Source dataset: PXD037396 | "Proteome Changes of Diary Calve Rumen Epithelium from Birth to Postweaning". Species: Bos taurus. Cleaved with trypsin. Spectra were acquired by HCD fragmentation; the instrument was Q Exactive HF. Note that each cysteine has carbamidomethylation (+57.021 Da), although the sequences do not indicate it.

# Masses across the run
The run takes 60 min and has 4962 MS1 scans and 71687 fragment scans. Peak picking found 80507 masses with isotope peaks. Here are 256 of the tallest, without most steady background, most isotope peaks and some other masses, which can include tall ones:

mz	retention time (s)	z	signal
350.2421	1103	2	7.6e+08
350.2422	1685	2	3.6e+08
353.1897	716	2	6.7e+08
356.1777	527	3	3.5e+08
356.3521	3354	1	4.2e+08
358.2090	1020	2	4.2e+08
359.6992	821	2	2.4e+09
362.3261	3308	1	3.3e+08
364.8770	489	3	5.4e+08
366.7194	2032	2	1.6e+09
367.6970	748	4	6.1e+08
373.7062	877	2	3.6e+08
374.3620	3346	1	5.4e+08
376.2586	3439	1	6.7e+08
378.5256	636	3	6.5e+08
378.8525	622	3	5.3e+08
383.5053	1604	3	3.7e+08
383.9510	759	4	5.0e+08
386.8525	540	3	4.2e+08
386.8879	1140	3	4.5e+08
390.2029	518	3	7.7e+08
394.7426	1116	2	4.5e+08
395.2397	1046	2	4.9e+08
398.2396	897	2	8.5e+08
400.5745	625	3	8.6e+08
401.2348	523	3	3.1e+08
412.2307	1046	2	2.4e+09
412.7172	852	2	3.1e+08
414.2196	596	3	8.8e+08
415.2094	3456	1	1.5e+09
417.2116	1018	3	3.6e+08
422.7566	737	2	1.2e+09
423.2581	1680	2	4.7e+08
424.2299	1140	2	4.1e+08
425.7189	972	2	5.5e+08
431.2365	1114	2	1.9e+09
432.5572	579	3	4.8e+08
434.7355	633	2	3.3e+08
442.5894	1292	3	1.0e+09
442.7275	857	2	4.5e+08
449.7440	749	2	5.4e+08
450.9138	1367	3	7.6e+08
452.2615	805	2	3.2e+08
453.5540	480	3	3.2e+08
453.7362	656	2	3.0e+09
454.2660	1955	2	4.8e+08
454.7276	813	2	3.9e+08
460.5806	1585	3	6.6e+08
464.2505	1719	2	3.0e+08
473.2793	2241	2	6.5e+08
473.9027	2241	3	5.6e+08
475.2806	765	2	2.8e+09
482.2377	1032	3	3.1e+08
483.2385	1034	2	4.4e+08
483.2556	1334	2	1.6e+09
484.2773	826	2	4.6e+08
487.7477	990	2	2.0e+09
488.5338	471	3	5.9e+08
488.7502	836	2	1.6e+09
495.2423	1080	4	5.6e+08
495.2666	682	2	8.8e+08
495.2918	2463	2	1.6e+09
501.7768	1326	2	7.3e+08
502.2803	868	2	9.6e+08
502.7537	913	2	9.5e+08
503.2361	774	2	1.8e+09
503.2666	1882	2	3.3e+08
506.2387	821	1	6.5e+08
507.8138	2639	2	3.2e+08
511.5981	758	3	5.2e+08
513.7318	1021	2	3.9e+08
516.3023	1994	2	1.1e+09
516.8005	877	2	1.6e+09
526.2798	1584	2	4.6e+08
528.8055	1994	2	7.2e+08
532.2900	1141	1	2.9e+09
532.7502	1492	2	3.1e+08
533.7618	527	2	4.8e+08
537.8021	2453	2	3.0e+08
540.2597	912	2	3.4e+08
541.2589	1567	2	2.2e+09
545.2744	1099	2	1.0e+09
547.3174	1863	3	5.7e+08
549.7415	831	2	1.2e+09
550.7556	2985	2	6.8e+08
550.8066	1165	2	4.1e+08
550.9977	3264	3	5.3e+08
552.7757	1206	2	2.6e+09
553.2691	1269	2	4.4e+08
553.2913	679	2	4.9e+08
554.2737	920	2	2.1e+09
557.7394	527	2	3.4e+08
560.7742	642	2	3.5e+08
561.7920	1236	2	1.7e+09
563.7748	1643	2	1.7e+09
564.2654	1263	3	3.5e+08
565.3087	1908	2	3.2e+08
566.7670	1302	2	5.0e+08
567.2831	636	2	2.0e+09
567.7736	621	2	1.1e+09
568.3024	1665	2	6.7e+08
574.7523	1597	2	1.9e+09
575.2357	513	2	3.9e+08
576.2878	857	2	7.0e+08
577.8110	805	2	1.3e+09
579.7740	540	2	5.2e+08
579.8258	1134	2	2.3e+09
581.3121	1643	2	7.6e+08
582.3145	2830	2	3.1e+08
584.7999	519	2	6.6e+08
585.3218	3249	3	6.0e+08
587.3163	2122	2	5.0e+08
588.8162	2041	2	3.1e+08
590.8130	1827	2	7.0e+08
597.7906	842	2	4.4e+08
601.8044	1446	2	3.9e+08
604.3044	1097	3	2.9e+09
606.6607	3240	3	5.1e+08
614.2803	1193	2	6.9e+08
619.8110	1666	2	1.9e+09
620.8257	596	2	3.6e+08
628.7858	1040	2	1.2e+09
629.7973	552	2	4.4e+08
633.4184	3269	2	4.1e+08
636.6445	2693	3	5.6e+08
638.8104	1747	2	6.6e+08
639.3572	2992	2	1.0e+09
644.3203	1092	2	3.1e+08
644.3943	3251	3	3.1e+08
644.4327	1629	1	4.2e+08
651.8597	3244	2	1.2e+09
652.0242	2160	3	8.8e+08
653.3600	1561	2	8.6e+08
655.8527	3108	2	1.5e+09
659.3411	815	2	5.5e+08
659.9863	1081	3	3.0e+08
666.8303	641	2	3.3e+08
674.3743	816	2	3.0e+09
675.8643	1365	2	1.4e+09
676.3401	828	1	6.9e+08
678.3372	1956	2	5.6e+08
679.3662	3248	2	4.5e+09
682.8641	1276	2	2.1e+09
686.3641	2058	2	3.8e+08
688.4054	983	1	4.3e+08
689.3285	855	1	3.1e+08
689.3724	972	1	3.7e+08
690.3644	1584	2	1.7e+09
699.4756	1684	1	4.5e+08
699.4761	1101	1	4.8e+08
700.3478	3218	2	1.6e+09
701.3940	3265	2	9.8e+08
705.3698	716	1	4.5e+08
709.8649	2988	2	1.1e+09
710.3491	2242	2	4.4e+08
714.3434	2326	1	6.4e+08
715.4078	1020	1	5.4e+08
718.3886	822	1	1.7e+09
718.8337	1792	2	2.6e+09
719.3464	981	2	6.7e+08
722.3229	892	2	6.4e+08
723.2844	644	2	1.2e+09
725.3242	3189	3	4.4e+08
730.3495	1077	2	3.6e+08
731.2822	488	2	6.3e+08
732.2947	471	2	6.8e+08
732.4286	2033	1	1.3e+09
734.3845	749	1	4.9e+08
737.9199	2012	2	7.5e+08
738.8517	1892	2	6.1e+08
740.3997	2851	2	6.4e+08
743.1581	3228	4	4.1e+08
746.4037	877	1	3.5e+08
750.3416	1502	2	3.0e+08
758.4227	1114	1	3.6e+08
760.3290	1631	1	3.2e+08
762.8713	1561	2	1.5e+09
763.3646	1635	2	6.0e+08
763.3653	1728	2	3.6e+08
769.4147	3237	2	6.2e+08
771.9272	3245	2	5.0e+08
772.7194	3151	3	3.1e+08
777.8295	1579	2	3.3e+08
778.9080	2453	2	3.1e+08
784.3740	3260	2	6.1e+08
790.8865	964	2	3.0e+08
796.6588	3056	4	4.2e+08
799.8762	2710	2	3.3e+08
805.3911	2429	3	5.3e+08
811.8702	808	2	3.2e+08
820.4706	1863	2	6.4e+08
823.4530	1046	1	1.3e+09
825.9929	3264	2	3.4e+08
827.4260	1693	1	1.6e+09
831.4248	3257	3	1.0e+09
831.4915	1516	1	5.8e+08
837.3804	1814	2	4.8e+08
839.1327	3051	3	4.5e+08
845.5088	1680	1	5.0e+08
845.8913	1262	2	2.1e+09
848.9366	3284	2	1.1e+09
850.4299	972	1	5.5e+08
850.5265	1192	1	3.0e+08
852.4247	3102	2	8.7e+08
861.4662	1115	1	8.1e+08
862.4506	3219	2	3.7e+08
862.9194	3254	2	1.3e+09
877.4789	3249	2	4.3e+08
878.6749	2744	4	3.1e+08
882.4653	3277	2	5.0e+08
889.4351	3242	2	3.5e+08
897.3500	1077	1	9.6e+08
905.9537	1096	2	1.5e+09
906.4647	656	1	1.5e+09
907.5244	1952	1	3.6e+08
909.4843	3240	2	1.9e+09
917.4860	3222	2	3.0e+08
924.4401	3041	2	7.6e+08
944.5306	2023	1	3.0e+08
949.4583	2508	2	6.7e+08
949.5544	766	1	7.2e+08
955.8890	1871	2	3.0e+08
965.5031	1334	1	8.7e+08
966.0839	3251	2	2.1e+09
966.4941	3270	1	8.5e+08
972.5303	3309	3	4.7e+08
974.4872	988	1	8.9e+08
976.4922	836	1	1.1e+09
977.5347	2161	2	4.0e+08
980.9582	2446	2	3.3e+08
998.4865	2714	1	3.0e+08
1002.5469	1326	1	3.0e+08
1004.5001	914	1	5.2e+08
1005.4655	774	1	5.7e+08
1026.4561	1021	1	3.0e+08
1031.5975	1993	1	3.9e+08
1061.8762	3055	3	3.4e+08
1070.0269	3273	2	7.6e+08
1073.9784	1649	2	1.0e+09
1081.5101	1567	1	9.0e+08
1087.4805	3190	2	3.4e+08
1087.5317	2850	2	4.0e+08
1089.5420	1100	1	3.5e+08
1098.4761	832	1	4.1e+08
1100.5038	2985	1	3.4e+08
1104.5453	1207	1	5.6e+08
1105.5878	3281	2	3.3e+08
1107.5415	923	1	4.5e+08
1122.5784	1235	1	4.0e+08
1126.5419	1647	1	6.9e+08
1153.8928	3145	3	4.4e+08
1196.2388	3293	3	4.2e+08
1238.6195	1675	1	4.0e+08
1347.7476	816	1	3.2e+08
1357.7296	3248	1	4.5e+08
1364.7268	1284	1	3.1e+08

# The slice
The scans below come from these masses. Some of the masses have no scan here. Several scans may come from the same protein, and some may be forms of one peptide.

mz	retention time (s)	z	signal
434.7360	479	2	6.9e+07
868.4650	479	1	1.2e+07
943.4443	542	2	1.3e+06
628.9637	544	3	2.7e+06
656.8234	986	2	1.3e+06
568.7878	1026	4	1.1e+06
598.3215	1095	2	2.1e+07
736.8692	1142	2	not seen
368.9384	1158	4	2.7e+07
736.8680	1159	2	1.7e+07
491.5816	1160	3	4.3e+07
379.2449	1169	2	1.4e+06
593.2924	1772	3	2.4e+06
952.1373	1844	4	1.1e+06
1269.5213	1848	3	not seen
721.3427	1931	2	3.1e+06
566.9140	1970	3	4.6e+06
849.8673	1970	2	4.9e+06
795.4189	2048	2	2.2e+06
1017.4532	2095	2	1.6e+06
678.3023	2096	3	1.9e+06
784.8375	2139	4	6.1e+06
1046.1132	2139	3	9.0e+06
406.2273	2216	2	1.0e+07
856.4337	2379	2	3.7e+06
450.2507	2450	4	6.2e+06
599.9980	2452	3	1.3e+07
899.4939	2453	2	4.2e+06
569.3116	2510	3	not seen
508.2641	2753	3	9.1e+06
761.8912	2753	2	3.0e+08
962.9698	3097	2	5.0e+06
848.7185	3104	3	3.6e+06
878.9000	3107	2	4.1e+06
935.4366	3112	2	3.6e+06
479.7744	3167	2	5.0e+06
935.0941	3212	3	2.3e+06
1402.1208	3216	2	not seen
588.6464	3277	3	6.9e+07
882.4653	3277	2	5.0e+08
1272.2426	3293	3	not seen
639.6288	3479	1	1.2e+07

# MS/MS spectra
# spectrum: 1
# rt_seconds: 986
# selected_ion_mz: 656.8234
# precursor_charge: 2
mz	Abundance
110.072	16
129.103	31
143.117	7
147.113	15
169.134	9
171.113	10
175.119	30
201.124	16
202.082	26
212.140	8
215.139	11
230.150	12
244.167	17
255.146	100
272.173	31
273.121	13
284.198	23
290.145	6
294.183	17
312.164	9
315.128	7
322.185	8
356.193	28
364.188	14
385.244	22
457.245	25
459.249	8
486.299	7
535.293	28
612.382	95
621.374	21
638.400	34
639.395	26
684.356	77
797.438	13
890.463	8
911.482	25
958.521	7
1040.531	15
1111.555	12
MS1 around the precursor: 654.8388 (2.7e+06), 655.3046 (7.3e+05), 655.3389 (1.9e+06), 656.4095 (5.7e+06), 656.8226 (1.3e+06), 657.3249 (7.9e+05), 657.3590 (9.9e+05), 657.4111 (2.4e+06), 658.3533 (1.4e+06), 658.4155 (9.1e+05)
Suggested sequence: SNAENLPQHFR - 0.99
Fragment matches: {"Imm-H": 110.072, "y1": 175.119, "b2": 202.082, "b3": 273.121, "internal-NAE": 315.128, "y2": 322.185, "y3": 459.249, "y5": 684.356, "y6": 797.438, "y7": 911.482, "y8": 1040.531, "y9": 1111.555}

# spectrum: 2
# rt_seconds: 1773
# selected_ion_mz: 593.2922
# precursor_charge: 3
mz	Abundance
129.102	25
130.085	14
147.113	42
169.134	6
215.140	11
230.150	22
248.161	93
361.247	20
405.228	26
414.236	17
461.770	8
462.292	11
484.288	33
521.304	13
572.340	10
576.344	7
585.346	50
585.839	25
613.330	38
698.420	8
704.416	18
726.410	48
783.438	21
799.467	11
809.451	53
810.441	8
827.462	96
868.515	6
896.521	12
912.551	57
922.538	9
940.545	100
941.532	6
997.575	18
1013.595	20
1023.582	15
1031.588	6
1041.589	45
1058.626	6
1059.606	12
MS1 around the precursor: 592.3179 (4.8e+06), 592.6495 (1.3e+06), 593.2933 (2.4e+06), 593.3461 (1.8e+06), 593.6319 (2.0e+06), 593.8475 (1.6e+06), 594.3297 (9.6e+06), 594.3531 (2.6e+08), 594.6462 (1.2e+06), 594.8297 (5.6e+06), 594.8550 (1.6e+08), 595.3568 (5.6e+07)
Suggested sequence: no peptide assigned

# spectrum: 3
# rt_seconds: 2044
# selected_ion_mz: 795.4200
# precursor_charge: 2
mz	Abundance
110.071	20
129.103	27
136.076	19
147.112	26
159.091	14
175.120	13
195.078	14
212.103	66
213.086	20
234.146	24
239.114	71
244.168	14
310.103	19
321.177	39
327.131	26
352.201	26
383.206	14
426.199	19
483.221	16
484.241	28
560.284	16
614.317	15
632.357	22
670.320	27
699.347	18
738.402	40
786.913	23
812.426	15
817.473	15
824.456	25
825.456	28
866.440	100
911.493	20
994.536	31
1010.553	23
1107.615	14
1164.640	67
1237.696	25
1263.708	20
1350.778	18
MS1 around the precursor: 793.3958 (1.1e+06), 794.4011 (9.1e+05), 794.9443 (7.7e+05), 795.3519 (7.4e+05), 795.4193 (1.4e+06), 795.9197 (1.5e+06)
Suggested sequence: NPDVGLKPVWYSSK - 0.99
Fragment matches: {"y1-H2O": 129.103, "Imm-Y": 136.076, "y1": 147.112, "Imm-W": 159.091, "b2-NH3": 195.078, "b2": 212.103, "internal-PD": 213.086, "y2": 234.146, "b3-NH3": 310.103, "y3": 321.177, "b3": 327.131, "internal-PVW": 383.206, "b4": 426.199, "b5": 483.221, "y4": 484.241, "y11(2+)": 632.357, "y5": 670.320, "y13(2+)": 738.402, "p-NH3(2+)": 786.913, "y7": 866.440, "y8": 994.536, "y9": 1107.615, "y10": 1164.640, "y11": 1263.708}

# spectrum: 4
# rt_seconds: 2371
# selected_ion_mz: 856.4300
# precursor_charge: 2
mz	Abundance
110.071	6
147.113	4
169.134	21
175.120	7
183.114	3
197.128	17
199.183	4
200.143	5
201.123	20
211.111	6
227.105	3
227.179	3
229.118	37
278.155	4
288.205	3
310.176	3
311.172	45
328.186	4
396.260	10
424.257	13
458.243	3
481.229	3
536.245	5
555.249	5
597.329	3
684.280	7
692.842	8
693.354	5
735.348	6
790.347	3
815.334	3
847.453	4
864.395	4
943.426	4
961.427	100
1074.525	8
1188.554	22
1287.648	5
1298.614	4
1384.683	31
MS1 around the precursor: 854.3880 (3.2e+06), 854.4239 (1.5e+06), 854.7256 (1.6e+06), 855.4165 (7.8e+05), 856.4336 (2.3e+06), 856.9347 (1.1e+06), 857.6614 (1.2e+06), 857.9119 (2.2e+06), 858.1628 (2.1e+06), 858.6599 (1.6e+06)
Suggested sequence: EVVPVNIPEAQEEMK - 0.99
Fragment matches: {"y1": 147.113, "internal-VP-CO": 169.134, "internal-VP": 197.128, "a2": 201.123, "b2-H2O": 211.111, "internal-PE": 227.105, "b2": 229.118, "y2": 278.155, "b3-H2O": 310.176, "internal-PVN": 311.172, "b3": 328.186, "internal-PVNI": 424.257, "y4": 536.245, "y12(2+)": 692.842, "y6": 735.348, "y8-H2O": 943.426, "y8": 961.427, "y9": 1074.525, "y10": 1188.554, "y11": 1287.648, "y12": 1384.683}

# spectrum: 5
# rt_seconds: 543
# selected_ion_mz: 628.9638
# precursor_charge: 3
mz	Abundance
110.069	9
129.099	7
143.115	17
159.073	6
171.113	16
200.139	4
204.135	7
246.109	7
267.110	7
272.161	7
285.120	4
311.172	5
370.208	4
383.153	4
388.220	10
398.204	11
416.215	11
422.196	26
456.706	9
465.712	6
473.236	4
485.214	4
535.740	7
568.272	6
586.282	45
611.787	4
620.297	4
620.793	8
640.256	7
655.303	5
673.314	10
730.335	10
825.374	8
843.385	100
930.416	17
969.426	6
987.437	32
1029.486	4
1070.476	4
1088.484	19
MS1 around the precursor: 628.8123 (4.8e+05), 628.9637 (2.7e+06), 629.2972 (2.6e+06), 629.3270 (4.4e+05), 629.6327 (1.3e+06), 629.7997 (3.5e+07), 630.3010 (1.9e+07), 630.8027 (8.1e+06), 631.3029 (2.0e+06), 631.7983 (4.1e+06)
Suggested sequence: HEVAKPEMSENAETANK - 0.60
Fragment matches: {"Imm-H": 110.069, "b2": 267.110, "y4-NH3": 416.215, "y7-NH3": 730.335}

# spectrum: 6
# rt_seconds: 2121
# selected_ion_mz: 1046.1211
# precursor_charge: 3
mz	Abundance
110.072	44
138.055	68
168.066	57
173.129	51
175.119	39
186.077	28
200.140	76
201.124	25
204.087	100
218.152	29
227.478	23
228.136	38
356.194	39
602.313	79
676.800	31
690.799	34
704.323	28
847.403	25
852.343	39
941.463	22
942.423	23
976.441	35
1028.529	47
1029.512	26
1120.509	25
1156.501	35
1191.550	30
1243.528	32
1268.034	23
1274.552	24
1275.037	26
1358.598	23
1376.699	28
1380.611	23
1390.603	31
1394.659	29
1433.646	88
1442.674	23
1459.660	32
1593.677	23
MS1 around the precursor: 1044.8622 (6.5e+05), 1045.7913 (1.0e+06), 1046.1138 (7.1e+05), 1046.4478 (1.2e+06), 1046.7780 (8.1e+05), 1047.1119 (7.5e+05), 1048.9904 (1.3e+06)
Suggested sequence: SLECVSHEVDSHYCPSCLENMPSAEAK - 0.90
Fragment matches: {"Imm-H": 110.072, "a2": 173.129, "y2-H2O": 200.140, "b2": 201.124, "y2": 218.152, "y6": 602.313, "b12(2+)": 690.799, "y8": 847.403, "b14(2+)": 852.343, "y9": 976.441, "b10": 1156.501, "b11": 1243.528, "y22(2+)": 1274.552, "b12": 1380.611, "y13": 1433.646, "y14": 1593.677}

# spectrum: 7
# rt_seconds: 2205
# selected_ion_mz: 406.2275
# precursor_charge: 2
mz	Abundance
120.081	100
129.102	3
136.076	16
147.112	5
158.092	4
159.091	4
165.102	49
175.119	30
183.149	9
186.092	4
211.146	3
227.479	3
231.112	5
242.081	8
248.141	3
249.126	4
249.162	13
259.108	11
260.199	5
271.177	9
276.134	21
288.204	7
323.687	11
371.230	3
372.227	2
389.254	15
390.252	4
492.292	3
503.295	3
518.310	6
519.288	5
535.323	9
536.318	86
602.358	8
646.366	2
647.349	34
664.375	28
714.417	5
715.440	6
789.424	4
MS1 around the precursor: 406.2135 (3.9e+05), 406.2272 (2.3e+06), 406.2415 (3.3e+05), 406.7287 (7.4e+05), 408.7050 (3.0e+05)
Suggested sequence: AFGFTLR - 0.80 / FAGFTLR - 0.10
Fragment matches, assuming the first: {"Imm-F": 120.081, "y1-NH3": 158.092, "y1": 175.119, "a3": 248.141, "y2-NH3": 271.177, "b3": 276.134, "y2": 288.204, "y3-NH3": 372.227, "y3": 389.254, "y4-H2O": 518.310, "y4-NH3": 519.288, "y4": 536.318}

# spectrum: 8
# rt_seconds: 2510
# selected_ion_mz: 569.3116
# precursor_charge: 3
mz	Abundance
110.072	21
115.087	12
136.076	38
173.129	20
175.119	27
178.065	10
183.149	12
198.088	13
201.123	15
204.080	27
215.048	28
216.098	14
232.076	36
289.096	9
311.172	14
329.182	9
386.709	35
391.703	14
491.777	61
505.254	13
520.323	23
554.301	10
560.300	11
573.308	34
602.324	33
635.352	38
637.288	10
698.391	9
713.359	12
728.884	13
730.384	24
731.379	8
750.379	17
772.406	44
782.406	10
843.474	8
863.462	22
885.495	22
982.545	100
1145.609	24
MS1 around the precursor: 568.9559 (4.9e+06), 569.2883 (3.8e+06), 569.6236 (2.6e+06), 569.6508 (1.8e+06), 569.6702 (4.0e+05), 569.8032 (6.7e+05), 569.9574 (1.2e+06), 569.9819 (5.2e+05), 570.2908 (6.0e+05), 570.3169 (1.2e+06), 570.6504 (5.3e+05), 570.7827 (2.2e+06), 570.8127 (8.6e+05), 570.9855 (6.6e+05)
Suggested sequence: VGDDHLLLLQGEQLR - 0.90
Fragment matches: {"Imm-H": 110.072, "y1": 175.119, "y5": 602.324, "b6": 637.288, "y6-NH3": 713.359, "y6": 730.384, "b7": 750.379, "y7": 843.474, "b8": 863.462}

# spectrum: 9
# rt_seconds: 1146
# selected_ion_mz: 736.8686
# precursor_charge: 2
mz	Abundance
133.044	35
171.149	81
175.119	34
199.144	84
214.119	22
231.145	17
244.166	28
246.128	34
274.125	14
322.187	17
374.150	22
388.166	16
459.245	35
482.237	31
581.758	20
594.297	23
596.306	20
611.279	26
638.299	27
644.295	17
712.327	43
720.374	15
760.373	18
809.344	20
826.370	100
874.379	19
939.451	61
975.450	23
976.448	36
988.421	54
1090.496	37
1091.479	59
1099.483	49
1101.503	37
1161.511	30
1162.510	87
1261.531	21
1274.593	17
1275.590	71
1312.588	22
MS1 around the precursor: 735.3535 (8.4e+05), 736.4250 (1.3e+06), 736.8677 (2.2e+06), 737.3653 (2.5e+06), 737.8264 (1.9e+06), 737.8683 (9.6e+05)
Suggested sequence: VVIADSEYHHFR - 0.99
Fragment matches: {"a2": 171.149, "y1": 175.119, "b2": 199.144, "y2": 322.187, "y3": 459.245, "y4": 596.306, "y7": 975.450, "y9": 1161.511, "y10": 1274.593}

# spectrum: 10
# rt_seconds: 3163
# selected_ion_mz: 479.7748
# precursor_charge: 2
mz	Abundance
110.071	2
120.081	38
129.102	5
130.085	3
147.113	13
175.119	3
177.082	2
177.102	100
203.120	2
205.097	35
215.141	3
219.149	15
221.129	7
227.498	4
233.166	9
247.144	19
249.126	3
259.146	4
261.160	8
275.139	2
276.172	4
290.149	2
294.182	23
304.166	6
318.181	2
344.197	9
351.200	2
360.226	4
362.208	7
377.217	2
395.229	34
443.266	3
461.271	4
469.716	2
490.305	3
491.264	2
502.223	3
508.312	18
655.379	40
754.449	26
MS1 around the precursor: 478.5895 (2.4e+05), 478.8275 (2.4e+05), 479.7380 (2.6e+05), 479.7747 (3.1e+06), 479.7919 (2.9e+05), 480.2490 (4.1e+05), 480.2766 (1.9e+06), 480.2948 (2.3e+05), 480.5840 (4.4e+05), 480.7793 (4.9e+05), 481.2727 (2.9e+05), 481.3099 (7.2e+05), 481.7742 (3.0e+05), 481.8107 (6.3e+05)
Suggested sequence: GFVFITFK - 0.99
Fragment matches: {"Imm-F": 120.081, "y1-H2O": 129.102, "y1-NH3": 130.085, "y1": 147.113, "a2": 177.102, "b2": 205.097, "internal-IT": 215.141, "internal-FV-CO": 219.149, "internal-TF-CO": 221.129, "internal-FI-CO": 233.166, "internal-FV": 247.144, "internal-TF": 249.126, "internal-FI": 261.160, "a3": 276.172, "y2": 294.182, "b3": 304.166, "internal-FIT-H2O": 344.197, "internal-VFI": 360.226, "internal-FIT": 362.208, "y3-H2O": 377.217, "y3": 395.229, "y4-H2O": 490.305, "y4": 508.312, "y5": 655.379, "y6": 754.449}

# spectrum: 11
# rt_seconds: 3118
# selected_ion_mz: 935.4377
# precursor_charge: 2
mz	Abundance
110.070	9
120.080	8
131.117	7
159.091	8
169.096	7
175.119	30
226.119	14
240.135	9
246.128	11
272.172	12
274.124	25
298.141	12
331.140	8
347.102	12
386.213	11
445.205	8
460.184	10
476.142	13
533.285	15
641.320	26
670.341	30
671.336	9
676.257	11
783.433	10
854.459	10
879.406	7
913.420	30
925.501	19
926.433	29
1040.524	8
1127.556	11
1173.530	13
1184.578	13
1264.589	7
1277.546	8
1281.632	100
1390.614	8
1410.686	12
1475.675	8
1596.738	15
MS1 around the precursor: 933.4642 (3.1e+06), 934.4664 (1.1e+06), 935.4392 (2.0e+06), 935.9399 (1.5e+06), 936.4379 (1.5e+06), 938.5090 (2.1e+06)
Suggested sequence: LCGEEPGSDAALHFNPR - 0.99
Fragment matches: {"Imm-H": 110.070, "Imm-F": 120.080, "y1": 175.119, "a2": 246.128, "y2": 272.172, "b2": 274.124, "b3": 331.140, "internal-CGE": 347.102, "y3": 386.213, "b4": 460.184, "internal-CGEE": 476.142, "y4": 533.285, "y12(2+)": 641.320, "y5": 670.341, "y6": 783.433, "y7": 854.459, "y8": 925.501, "p-H2O(2+)": 926.433, "y9": 1040.524, "y10": 1127.556, "y11": 1184.578, "y12-NH3": 1264.589, "y12": 1281.632, "y13": 1410.686, "y15": 1596.738}

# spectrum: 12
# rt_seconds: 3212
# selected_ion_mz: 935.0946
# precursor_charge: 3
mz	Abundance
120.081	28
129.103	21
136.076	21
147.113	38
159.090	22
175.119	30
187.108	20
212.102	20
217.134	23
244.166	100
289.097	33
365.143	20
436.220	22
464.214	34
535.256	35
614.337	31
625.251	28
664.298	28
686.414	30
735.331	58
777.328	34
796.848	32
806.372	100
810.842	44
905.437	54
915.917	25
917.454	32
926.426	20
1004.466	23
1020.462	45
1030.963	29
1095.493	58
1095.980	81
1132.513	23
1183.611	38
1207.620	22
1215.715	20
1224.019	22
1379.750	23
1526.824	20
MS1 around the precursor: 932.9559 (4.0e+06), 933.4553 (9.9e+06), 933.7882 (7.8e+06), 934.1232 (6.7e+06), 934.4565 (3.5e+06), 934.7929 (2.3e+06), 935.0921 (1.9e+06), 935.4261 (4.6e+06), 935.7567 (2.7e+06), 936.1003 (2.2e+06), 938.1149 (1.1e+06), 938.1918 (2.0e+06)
Suggested sequence: YSNVVFLEVDVDDCQDVAAECEVK - 0.90
Fragment matches: {"Imm-F": 120.081, "y1-H2O": 129.103, "Imm-Y": 136.076, "y1": 147.113, "b3": 365.143, "a4": 436.220, "b4": 464.214, "y4": 535.256, "y5": 664.298, "y6": 735.331, "y7": 806.372, "y14-NH3(2+)": 810.842, "y8": 905.437, "y9": 1020.462}

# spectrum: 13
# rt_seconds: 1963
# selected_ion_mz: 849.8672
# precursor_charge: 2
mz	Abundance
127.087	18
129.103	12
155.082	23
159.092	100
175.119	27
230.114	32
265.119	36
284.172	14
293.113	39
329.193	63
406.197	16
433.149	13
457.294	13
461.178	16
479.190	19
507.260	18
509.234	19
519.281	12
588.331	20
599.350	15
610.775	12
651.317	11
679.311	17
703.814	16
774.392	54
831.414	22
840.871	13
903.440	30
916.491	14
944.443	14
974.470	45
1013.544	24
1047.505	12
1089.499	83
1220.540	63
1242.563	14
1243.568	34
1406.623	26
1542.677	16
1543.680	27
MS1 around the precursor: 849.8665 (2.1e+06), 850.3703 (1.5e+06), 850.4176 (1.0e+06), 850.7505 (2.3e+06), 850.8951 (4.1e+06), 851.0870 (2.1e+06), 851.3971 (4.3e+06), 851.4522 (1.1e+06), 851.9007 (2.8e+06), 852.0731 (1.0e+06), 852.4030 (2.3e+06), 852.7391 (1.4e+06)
Suggested sequence: EYWMDAEGEMKPGR - 0.99
Fragment matches: {"internal-PG-CO": 127.087, "internal-PG": 155.082, "Imm-W": 159.092, "y1": 175.119, "a2": 265.119, "b2": 293.113, "y3": 329.193, "y4": 457.294, "b3-H2O": 461.178, "b3": 479.190, "y5": 588.331, "y11(2+)": 610.775, "y12(2+)": 703.814, "y7": 774.392, "y8": 903.440, "y9": 974.470, "y10": 1089.499, "y11": 1220.540, "y12": 1406.623}

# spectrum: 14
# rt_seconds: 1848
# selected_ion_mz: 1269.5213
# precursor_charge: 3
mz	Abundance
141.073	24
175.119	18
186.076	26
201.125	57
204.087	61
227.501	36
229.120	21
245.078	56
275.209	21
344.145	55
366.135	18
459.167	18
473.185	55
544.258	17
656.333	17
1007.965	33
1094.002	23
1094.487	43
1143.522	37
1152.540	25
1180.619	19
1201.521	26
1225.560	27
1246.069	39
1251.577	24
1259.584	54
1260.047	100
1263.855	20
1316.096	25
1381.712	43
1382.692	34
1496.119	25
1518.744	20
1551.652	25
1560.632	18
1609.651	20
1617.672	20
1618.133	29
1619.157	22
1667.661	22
Suggested sequence: DLDEVDEDEDDDDVGDHDEDHPGMEVVLHEDKK with an M+1 precursor - 0.90
Fragment matches: {"a2": 201.125, "b2": 229.120, "y2": 275.209, "b3": 344.145, "b4": 473.185, "y5": 656.333, "y17(2+)": 1007.965, "y19(2+)": 1094.002, "y20(2+)": 1143.522, "y12": 1381.712, "y13": 1518.744, "y27-NH3(2+)": 1551.652, "y28(2+)": 1617.672}

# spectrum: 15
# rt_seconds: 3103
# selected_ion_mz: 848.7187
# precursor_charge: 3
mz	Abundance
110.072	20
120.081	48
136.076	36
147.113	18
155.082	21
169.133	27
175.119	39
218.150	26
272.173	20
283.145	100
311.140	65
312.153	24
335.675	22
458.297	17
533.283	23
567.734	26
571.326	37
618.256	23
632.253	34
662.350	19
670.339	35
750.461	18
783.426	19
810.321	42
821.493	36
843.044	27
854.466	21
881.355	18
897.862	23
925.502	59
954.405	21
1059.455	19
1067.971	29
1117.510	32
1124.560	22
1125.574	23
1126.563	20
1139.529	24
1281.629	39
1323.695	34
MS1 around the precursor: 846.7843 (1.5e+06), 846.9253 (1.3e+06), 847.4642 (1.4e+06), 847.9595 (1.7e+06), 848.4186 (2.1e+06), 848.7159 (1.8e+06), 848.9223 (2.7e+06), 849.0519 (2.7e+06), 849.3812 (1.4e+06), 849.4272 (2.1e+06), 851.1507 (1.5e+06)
Compared with scan 11, the neutral mass is about 674.27 Da heavier. Shared peaks include that scan's y1, y2, y4, y5, y6, y7, y8 and y12.
Suggested sequence: FYVNLLCGEEPGSDAALHFNPR and a potassium ion in place of a proton (+37.956 Da), position not fixed by the fragments - 0.90
Fragment matches: {"Imm-H": 110.072, "Imm-F": 120.081, "Imm-Y": 136.076, "internal-PG": 155.082, "y1": 175.119, "y2": 272.173, "a2": 283.145, "b2": 311.140, "y5(2+)": 335.675, "y4": 533.283, "y5": 670.339, "y6": 783.426, "p-NH3(3+)": 843.044, "y7": 854.466, "y16(2+)": 897.862, "y8": 925.502, "y17(2+)": 954.405, "y19-NH3(2+)": 1059.455, "y19(2+)": 1067.971, "y20(2+)": 1117.510, "y12": 1281.629}

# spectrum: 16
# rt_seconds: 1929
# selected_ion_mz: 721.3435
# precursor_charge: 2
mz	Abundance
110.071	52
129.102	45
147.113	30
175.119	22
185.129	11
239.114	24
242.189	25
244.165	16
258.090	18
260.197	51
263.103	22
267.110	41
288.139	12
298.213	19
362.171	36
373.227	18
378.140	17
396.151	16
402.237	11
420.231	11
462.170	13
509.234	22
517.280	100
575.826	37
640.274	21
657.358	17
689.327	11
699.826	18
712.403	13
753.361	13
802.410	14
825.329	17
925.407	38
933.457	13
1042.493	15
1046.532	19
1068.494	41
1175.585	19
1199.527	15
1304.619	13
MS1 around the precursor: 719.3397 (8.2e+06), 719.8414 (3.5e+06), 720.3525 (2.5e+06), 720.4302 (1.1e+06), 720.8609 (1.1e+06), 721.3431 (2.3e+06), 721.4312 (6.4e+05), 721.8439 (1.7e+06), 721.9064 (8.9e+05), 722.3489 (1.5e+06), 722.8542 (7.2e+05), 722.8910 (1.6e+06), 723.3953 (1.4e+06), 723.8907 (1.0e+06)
Suggested sequence: HEELMLGDPCLK - 0.99
Fragment matches: {"Imm-H": 110.071, "y1-H2O": 129.102, "y1": 147.113, "a2": 239.114, "y2-H2O": 242.189, "internal-PC": 258.090, "y2": 260.197, "b2": 267.110, "b3-H2O": 378.140, "b3": 396.151, "y3": 420.231, "b4": 509.234, "y4": 517.280, "b5": 640.274, "y6": 689.327, "b6": 753.361, "y7": 802.410, "b8": 925.407, "y8": 933.457, "y9": 1046.532, "y10": 1175.585, "y11": 1304.619}

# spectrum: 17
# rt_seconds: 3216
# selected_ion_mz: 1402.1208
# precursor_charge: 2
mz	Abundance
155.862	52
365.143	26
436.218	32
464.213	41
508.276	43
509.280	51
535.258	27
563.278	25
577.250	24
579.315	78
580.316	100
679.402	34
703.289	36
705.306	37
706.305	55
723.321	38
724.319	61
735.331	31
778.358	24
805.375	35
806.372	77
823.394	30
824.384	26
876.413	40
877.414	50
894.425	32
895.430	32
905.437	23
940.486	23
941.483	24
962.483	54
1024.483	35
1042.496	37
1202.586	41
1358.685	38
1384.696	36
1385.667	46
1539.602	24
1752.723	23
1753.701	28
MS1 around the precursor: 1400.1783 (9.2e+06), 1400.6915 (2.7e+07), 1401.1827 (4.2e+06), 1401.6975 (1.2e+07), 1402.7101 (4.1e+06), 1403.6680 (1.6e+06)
Same neutral mass as scan 12, at another charge and at about the same time. The peaks in common include scan 12's b3, b4, y4, y6, y7 and y8.
Suggested sequence: YSNVVFLEVDVDDCQDVAAECEVK - 0.90
Fragment matches: {"b3": 365.143, "a4": 436.218, "b4": 464.213, "y4": 535.258, "b5": 563.278, "y12-H2O(2+)": 703.289, "y6": 735.331, "y7": 806.372, "y8": 905.437, "y15": 1752.723}

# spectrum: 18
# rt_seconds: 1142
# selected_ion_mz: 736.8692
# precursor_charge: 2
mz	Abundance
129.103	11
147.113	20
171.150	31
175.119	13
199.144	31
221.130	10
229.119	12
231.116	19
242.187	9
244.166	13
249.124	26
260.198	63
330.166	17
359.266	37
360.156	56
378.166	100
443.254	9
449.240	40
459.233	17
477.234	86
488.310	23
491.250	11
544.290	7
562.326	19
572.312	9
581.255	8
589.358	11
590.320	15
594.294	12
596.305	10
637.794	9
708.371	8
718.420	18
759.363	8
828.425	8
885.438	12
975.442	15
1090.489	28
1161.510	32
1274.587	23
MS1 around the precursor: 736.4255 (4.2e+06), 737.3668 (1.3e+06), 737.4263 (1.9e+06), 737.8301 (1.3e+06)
Same precursor as scan 9 and at about the same time. Recurring here: scan 9's b2, y1, y4, y7, y9 and y10.
Suggested sequence: VVIADSEYHHFR - 0.99
Fragment matches: {"a2": 171.150, "y1": 175.119, "b2": 199.144, "y9(2+)": 581.255, "y4": 596.305, "y10(2+)": 637.794, "y5": 759.363, "y7": 975.442, "y9": 1161.510, "y10": 1274.587}

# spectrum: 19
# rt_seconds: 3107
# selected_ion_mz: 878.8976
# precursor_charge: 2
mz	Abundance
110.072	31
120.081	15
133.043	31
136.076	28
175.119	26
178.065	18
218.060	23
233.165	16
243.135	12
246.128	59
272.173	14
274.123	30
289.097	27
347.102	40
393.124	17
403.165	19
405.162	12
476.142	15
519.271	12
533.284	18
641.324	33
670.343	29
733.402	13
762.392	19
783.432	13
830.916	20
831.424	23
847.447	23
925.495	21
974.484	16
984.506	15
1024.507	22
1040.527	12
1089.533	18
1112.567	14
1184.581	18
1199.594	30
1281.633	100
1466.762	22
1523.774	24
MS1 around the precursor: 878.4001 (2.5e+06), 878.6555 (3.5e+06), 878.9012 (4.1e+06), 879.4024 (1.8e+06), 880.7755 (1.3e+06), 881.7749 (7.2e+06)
Compared with scan 11, the neutral mass is about 113.08 Da lighter. Shared peaks include scan 11's y4, y5, y6, y8, y9, y11, y12 and y12(2+). Shifted by that mass: scan 11's b3 to 218.060 (b2 here), b4 to 347.102 (b3 here).
Suggested sequence: CGEEPGSDAALHFNPR - 0.99
Fragment matches: {"Imm-H": 110.072, "Imm-F": 120.081, "a1": 133.043, "y1": 175.119, "b2": 218.060, "y2": 272.173, "b3": 347.102, "b4": 476.142, "y4": 533.284, "y12(2+)": 641.324, "y5": 670.343, "y6": 783.432, "y8": 925.495, "y9": 1040.527, "y11": 1184.581, "y12": 1281.633}

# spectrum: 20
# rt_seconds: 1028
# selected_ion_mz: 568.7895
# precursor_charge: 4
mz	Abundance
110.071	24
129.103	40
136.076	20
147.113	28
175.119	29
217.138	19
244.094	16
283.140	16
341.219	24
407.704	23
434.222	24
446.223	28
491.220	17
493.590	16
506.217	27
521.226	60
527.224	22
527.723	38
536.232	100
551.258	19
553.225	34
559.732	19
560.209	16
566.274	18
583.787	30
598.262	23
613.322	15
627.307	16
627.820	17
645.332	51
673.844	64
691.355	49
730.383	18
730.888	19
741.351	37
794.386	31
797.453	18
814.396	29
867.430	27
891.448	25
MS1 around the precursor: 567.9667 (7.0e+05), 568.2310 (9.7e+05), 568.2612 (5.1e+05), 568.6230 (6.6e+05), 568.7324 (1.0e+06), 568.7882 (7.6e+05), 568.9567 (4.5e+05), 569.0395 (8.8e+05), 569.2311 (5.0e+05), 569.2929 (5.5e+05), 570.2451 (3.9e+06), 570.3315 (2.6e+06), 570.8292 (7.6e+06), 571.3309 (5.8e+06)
Suggested sequence: RPLGQMRPDDSKPPVYGACK - 0.90
Fragment matches: {"y1-H2O": 129.103, "Imm-Y": 136.076, "y1": 147.113, "b3-H2O(2+)": 175.119, "y8(2+)": 446.223, "b13(3+)": 493.590, "b10(2+)": 583.787, "y5": 598.262, "b16(3+)": 613.322, "b11(2+)": 627.307, "b12(2+)": 691.355, "b13-H2O(2+)": 730.888, "y7": 794.386, "y8": 891.448}

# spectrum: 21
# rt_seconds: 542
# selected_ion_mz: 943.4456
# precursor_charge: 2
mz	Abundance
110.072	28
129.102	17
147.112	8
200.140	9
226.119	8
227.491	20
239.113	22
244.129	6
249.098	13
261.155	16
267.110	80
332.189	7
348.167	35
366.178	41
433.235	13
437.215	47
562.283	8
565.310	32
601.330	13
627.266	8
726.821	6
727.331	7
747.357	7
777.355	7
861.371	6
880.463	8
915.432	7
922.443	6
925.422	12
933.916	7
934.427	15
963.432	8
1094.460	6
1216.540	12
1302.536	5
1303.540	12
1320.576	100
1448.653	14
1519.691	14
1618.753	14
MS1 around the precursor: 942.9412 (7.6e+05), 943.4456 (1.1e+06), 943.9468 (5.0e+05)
Suggested sequence: HEVAKPEMSENAETANK with an M+1 precursor - 0.99
Fragment matches: {"Imm-H": 110.072, "y1-H2O": 129.102, "y1": 147.112, "internal-AK": 200.140, "a2": 239.113, "y2-NH3": 244.129, "b2-H2O": 249.098, "y2": 261.155, "b2": 267.110, "y3": 332.189, "b3-H2O": 348.167, "b3": 366.178, "y4": 433.235, "b4": 437.215, "y5": 562.283, "b5": 565.310, "b13(2+)": 726.821, "y7": 747.357, "b14(2+)": 777.355, "b16-NH3(2+)": 861.371, "b8": 922.443, "p-NH3(2+)": 934.427, "y9": 963.432, "y10": 1094.460, "y12-NH3": 1303.540, "y12": 1320.576, "y13": 1448.653, "y14": 1519.691, "y15": 1618.753}

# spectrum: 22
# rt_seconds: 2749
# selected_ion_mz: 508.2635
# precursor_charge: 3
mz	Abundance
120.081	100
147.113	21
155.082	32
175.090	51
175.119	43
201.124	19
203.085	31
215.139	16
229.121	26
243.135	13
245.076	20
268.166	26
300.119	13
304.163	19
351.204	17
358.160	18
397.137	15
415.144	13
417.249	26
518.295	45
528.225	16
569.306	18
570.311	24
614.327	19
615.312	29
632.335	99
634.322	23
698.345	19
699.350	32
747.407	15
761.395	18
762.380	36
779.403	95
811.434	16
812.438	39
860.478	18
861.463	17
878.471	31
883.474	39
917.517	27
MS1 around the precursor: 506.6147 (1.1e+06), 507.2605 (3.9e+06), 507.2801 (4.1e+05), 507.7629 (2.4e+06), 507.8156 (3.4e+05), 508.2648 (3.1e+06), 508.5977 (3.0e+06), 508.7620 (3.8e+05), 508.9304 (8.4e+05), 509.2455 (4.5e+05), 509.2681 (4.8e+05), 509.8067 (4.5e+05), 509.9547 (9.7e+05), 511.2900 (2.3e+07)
Suggested sequence: LDESTVVFNTLER - 0.99
Fragment matches: {"Imm-F": 120.081, "y1": 175.119, "a2": 201.124, "internal-TL": 215.139, "b2": 229.121, "internal-LE": 243.135, "internal-DE": 245.076, "y2": 304.163, "b3": 358.160, "y3": 417.249, "y4": 518.295, "b5-H2O": 528.225, "y5-H2O": 614.327, "y5-NH3": 615.312, "y5": 632.335, "y6-H2O": 761.395, "y6-NH3": 762.380, "y6": 779.403, "y7-H2O": 860.478, "y7-NH3": 861.463, "y7": 878.471}

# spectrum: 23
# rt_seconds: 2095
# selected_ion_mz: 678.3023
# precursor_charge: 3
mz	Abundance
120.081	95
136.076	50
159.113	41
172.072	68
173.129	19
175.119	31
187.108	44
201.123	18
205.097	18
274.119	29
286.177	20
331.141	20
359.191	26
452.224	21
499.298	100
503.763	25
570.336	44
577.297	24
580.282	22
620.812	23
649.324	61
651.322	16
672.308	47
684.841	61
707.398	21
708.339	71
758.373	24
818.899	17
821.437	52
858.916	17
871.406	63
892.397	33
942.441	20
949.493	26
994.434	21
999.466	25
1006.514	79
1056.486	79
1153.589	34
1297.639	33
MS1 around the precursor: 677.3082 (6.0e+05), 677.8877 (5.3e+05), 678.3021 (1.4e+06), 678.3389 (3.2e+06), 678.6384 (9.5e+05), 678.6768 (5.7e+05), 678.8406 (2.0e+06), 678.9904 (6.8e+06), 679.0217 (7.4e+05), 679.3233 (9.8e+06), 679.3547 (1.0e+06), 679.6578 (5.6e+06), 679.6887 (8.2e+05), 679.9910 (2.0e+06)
Suggested sequence: YDNRPGAYGFGYGYGYGR - 0.90
Fragment matches: {"Imm-F": 120.081, "Imm-Y": 136.076, "y1": 175.119, "y4": 452.224, "y6": 672.308, "y8": 892.397, "b9": 994.434}
Probable second peptide in the scan: GNFGGSFAGSFGGAGGHAPGVAR (3+), giving b2 172.072, y5 499.298, y6 570.336, y7 707.398, y9 821.437, y11 949.493, y12 1006.514, y13 1153.589, y15 1297.639

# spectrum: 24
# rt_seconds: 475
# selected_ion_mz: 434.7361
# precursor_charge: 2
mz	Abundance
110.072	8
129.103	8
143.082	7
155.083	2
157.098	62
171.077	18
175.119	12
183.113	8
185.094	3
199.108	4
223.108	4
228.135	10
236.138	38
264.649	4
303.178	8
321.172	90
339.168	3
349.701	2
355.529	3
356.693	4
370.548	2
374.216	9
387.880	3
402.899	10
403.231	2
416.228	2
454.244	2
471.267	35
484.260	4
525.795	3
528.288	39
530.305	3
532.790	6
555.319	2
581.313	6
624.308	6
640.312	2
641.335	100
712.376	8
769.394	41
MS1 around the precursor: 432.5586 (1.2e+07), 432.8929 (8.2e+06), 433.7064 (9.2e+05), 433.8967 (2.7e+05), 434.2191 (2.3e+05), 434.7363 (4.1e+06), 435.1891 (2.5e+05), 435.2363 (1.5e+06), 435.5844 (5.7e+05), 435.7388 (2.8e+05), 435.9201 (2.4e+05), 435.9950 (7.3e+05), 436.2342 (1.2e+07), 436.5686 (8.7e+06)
Suggested sequence: VGFLNYR - 0.85
Fragment matches: {"a2": 129.103, "b2": 157.098, "y1": 175.119, "y5(2+)": 356.693, "y5": 712.376, "y6": 769.394}

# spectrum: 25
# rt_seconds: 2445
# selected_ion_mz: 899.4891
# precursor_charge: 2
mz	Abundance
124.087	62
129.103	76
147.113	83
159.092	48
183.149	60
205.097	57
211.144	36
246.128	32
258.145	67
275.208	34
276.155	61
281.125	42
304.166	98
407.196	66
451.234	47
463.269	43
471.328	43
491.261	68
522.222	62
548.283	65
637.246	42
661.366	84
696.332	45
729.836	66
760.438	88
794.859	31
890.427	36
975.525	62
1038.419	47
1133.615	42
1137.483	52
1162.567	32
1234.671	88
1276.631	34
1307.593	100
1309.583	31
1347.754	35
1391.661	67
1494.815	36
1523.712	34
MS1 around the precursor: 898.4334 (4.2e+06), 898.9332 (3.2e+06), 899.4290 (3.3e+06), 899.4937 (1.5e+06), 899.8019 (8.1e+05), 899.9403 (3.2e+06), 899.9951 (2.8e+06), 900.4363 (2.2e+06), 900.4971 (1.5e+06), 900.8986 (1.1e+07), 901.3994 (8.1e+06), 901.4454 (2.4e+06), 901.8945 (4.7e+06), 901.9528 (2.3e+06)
Relative to scan 10, the neutral mass is about 839.43 Da heavier. Shared peaks include that scan's b2, b3 and y1. Shifted by that mass: that scan's y2 to 1133.615 (y9 here), y3 to 1234.671 (y10 here), y4 to 1347.754 (y11 here), y5 to 1494.815 (y12 here).
Suggested sequence: GFVFITFKEEEPVKK - 0.99
Fragment matches: {"y1-H2O": 129.103, "y1": 147.113, "b2": 205.097, "y2": 275.208, "b3": 304.166, "b4": 451.234, "y4": 471.328, "y9": 1133.615, "y10": 1234.671, "y11": 1347.754, "y12": 1494.815}

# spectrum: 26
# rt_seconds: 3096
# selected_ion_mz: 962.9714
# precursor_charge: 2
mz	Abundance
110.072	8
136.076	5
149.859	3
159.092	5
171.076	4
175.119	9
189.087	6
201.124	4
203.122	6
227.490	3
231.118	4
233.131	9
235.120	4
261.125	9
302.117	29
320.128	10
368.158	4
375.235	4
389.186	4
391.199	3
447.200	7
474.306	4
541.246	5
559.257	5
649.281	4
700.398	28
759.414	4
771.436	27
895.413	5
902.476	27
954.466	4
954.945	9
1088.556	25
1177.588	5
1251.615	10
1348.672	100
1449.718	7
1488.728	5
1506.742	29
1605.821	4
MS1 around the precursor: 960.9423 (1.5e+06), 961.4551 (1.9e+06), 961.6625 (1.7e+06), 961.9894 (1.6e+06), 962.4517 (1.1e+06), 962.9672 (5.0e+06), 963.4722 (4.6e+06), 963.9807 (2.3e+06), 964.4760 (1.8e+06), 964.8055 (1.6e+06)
Suggested sequence: STMVGTPYWMAPEVVTR - 0.99
Fragment matches: {"Imm-Y": 136.076, "Imm-W": 159.092, "b2-H2O": 171.076, "y1": 175.119, "b2": 189.087, "internal-VT": 201.124, "internal-MV-CO": 203.122, "internal-MV": 231.118, "internal-PY-CO": 233.131, "internal-PY": 261.125, "b3-H2O": 302.117, "b3": 320.128, "y3": 375.235, "internal-TMVG": 389.186, "internal-PYW": 447.200, "y4": 474.306, "b6-H2O": 559.257, "internal-PYWMA": 649.281, "y6": 700.398, "y7": 771.436, "y8": 902.476, "y9": 1088.556, "y10": 1251.615, "y11": 1348.672, "y12": 1449.718, "y13-H2O": 1488.728, "y13": 1506.742, "y14": 1605.821}

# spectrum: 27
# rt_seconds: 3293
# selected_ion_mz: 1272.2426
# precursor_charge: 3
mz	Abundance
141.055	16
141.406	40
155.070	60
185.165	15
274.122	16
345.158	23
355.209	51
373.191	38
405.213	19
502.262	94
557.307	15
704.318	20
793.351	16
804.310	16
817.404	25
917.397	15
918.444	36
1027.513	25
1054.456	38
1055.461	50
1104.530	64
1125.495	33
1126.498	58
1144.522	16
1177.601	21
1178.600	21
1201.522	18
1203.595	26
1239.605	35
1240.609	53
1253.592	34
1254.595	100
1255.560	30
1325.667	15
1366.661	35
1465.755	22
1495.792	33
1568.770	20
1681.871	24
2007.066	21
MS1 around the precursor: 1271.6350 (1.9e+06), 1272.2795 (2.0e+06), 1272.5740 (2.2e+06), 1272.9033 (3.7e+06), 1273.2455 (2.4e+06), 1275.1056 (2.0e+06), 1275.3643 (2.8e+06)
Suggested sequence: IVCLAWSPDNEHFASGGMDMMVYVWTLSDPETR - 0.90
Fragment matches: {"a2": 185.165, "internal-CLA": 345.158, "b3": 373.191, "y3": 405.213, "y4": 502.262, "b5": 557.307, "y6": 704.318, "y7": 817.404, "y8": 918.444, "y9": 1104.530, "y31(3+)": 1201.522, "y10": 1203.595, "y11": 1366.661}

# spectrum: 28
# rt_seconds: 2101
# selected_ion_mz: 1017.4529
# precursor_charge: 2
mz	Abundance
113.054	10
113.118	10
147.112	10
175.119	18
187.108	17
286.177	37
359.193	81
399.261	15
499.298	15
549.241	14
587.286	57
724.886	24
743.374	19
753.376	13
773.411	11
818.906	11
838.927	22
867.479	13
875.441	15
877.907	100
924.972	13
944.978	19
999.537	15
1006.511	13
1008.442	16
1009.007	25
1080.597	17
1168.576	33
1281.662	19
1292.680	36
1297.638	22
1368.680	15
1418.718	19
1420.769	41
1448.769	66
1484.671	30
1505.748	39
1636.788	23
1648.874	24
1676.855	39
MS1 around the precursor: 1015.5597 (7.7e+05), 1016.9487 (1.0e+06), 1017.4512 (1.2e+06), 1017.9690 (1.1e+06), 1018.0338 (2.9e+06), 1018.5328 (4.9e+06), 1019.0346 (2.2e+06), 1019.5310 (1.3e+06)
Suggested sequence: YDNRPGAYGFGYGYGYGR with an M+1 precursor - 0.60
Fragment matches: {"y1": 175.119, "b4": 549.241, "y16(2+)": 877.907, "p-NH3(2+)": 1008.442, "y14": 1484.671}

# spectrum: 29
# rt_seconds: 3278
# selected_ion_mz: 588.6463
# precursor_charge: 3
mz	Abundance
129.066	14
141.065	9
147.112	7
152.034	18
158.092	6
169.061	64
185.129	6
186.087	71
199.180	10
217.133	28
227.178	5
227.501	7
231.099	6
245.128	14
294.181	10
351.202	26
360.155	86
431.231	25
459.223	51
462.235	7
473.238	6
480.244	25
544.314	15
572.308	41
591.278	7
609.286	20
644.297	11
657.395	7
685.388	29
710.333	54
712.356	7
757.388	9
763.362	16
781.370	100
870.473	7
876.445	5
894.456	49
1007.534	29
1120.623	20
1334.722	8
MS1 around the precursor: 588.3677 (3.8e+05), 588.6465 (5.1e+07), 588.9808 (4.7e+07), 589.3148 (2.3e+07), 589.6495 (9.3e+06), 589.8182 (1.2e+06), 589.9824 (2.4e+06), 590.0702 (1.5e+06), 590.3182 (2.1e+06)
Suggested sequence: GQPFDVLLIATEEGFK - 0.99
Fragment matches: {"y1": 147.112, "a2": 158.092, "b2-NH3": 169.061, "internal-IA": 185.129, "b2": 186.087, "internal-PF-CO": 217.133, "internal-TE": 231.099, "internal-PF": 245.128, "y2": 294.181, "y3": 351.202, "internal-PFD": 360.155, "internal-PFDV": 459.223, "y4-H2O": 462.235, "y4": 480.244, "internal-PFDVL": 572.308, "y5-H2O": 591.278, "y5": 609.286, "b6": 644.297, "internal-PFDVLL": 685.388, "y6": 710.333, "b7": 757.388, "y7-H2O": 763.362, "y7": 781.370, "b8": 870.473, "y8-H2O": 876.445, "y8": 894.456, "y9": 1007.534, "y10": 1120.623, "y12": 1334.722}

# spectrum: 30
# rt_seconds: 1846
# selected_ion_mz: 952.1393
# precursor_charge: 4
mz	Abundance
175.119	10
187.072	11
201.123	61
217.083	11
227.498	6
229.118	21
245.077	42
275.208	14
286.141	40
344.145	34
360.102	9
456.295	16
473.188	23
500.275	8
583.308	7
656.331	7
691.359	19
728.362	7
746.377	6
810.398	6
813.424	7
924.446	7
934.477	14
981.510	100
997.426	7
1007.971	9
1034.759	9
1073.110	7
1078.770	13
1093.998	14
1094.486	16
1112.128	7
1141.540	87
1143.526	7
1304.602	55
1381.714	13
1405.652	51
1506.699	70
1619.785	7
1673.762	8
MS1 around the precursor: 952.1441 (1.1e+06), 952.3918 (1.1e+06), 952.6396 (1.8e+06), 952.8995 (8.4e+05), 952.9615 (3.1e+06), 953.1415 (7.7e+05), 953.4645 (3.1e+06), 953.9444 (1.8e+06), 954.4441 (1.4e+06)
Suggested sequence: DLDEVDEDEDDDDVGDHDEDHPGMEVVLHEDKK - 0.90
Fragment matches: {"a2": 201.123, "b2": 229.118, "y2": 275.208, "b3": 344.145, "internal-DED": 360.102, "b4": 473.188, "y5": 656.331, "y12(2+)": 691.359, "y17(2+)": 1007.971, "y28(3+)": 1078.770, "y19(2+)": 1093.998, "y20(2+)": 1143.526, "y12": 1381.714}
Probable second peptide in the scan: GEVITTYCPANNEPIAR (2+), giving y1 175.119, b2 187.072, b3 286.141, y4 456.295, b5 500.275, y7 813.424, y9 981.510, y10 1141.540, y11 1304.602, y12 1405.652, y13 1506.699, y14 1619.785

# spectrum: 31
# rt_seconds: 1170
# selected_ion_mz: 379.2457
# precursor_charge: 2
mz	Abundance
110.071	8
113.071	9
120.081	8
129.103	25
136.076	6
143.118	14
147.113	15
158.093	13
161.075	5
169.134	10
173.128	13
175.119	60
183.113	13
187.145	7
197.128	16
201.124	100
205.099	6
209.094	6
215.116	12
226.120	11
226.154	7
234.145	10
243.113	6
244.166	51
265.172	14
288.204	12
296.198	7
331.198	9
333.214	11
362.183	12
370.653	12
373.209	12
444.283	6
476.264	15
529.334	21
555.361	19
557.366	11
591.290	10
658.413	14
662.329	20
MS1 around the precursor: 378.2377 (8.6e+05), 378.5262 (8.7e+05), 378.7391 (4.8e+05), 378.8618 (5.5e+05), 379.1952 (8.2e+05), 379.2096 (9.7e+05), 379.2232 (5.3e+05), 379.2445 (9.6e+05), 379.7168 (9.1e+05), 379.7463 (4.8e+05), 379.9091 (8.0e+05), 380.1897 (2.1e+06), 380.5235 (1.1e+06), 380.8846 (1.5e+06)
Suggested sequence: VTILSPK - 0.99
Fragment matches: {"y1-H2O": 129.103, "y1": 147.113, "a2": 173.128, "b2-H2O": 183.113, "b2": 201.124, "y2-H2O": 226.154, "y2": 244.166, "b3-H2O": 296.198, "y3": 331.198, "y4": 444.283, "y5": 557.366, "y6": 658.413}

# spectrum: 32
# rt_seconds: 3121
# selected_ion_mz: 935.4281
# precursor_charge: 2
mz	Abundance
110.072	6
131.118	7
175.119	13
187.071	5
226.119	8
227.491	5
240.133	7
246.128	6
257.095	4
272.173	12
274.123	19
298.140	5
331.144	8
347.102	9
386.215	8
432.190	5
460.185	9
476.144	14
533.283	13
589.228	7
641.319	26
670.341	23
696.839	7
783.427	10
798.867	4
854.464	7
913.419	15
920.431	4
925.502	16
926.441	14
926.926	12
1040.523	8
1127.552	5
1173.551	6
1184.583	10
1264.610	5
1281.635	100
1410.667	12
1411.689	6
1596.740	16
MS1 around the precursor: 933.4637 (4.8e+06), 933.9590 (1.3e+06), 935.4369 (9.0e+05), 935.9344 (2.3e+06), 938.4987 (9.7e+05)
The same precursor as scan 11 and at about the same time. Shared peaks include scan 11's y8, y9, y10, y11, y12, y12(2+), y13 and y15.
Suggested sequence: LCGEEPGSDAALHFNPR - 0.99
Fragment matches: {"Imm-H": 110.072, "y1": 175.119, "internal-GE": 187.071, "a2": 246.128, "y2": 272.173, "b2": 274.123, "b3": 331.144, "internal-CGE": 347.102, "y3": 386.215, "a4": 432.190, "b4": 460.185, "internal-CGEE": 476.144, "y4": 533.283, "b5": 589.228, "y12(2+)": 641.319, "y5": 670.341, "y13-H2O(2+)": 696.839, "y6": 783.427, "y15(2+)": 798.867, "y7": 854.464, "y8": 925.502, "p-NH3(2+)": 926.926, "y9": 1040.523, "y10": 1127.552, "y11": 1184.583, "y12-NH3": 1264.610, "y12": 1281.635, "y13": 1410.667, "y15": 1596.740}

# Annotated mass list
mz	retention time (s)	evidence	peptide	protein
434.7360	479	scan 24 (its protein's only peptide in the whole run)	VGFLNYR	NOX1 (rests on one peptide)
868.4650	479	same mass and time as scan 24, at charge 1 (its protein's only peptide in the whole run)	VGFLNYR	NOX1 (rests on one peptide)
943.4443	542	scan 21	HEVAKPEMSENAETANK with an M+1 precursor	LIMA1
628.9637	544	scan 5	HEVAKPEMSENAETANK (uncertain)	LIMA1, if the peptide is right
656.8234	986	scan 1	SNAENLPQHFR	LIMA1
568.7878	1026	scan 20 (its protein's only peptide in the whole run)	RPLGQMRPDDSKPPVYGACK	FAH (rests on one peptide)
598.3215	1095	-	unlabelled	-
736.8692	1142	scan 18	VVIADSEYHHFR	a variant or close relative of LGALS7
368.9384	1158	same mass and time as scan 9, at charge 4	VVIADSEYHHFR	a variant or close relative of LGALS7
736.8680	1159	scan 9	VVIADSEYHHFR	a variant or close relative of LGALS7
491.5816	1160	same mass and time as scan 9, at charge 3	VVIADSEYHHFR	a variant or close relative of LGALS7
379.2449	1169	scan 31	VTILSPK	KLK10
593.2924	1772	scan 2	unlabelled	-
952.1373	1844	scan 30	DLDEVDEDEDDDDVGDHDEDHPGMEVVLHEDKK	EFTUD2
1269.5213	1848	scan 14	DLDEVDEDEDDDDVGDHDEDHPGMEVVLHEDKK with an M+1 precursor	EFTUD2
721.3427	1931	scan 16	HEELMLGDPCLK	EPRS1
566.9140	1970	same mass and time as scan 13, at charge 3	EYWMDAEGEMKPGR	SUB1
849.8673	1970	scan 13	EYWMDAEGEMKPGR	SUB1
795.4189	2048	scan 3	NPDVGLKPVWYSSK	EPRS1
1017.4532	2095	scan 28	YDNRPGAYGFGYGYGYGR with an M+1 precursor (uncertain)	RBM3, if the peptide is right
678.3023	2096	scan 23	YDNRPGAYGFGYGYGYGR	RBM3
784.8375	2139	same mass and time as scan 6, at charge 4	SLECVSHEVDSHYCPSCLENMPSAEAK	DCTN4
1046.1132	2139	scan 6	SLECVSHEVDSHYCPSCLENMPSAEAK	DCTN4
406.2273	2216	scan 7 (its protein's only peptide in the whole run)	AFGFTLR (uncertain)	KCNV2, if the peptide is right (rests on one peptide)
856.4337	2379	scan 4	EVVPVNIPEAQEEMK	EPRS1
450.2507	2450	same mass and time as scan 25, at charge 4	GFVFITFKEEEPVKK	HNRNPAB
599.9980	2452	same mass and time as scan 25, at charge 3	GFVFITFKEEEPVKK	HNRNPAB
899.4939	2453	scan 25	GFVFITFKEEEPVKK	HNRNPAB
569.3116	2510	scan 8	VGDDHLLLLQGEQLR	KLK10
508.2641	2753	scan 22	LDESTVVFNTLER	LGALS7
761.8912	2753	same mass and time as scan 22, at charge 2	LDESTVVFNTLER	LGALS7
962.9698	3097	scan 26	STMVGTPYWMAPEVVTR	PAK2
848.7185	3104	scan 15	FYVNLLCGEEPGSDAALHFNPR, carrying a potassium ion in place of a proton (+37.956 Da) at an undetermined site	LGALS7
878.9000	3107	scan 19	CGEEPGSDAALHFNPR	LGALS7
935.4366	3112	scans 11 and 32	LCGEEPGSDAALHFNPR	LGALS7
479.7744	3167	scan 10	GFVFITFK	HNRNPAB
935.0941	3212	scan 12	YSNVVFLEVDVDDCQDVAAECEVK	TXN
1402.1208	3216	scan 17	YSNVVFLEVDVDDCQDVAAECEVK	TXN
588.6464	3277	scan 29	GQPFDVLLIATEEGFK	LGALS7
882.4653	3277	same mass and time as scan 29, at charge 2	GQPFDVLLIATEEGFK	LGALS7
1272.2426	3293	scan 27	IVCLAWSPDNEHFASGGMDMMVYVWTLSDPETR	WDR1
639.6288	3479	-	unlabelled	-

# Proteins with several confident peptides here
- Scans 1 and 21: 2 peptides of LIM domain and actin binding 1 (LIMA1, A0A3Q1MSV9). These scans cover residues 55-65 and 170-186 of its 812 residues. Scan 5 may belong here too.
- Scans 3, 4 and 16: 3 peptides of Bifunctional glutamate/proline--tRNA ligase (EPRS1, A0AAA9TMZ2). These scans cover residues 521-535, 543-556 and 658-669 of its 1518 residues.
- Scans 8 and 31: 2 peptides of Kallikrein related peptidase 10 (KLK10, F6PXZ2). These scans cover residues 107-121 and 204-210 of its 287 residues.
- Scans 9, 11, 15, 18, 19, 22, 29 and 32: 6 peptides of Galectin (LGALS7, A0A3Q1MTP5) or of its close relatives.
- Scans 10 and 25: 2 peptides of Heterogeneous nuclear ribonucleoprotein A/B (HNRNPAB, A0A3Q1LZD9). These scans cover residues 196-210 of its 332 residues.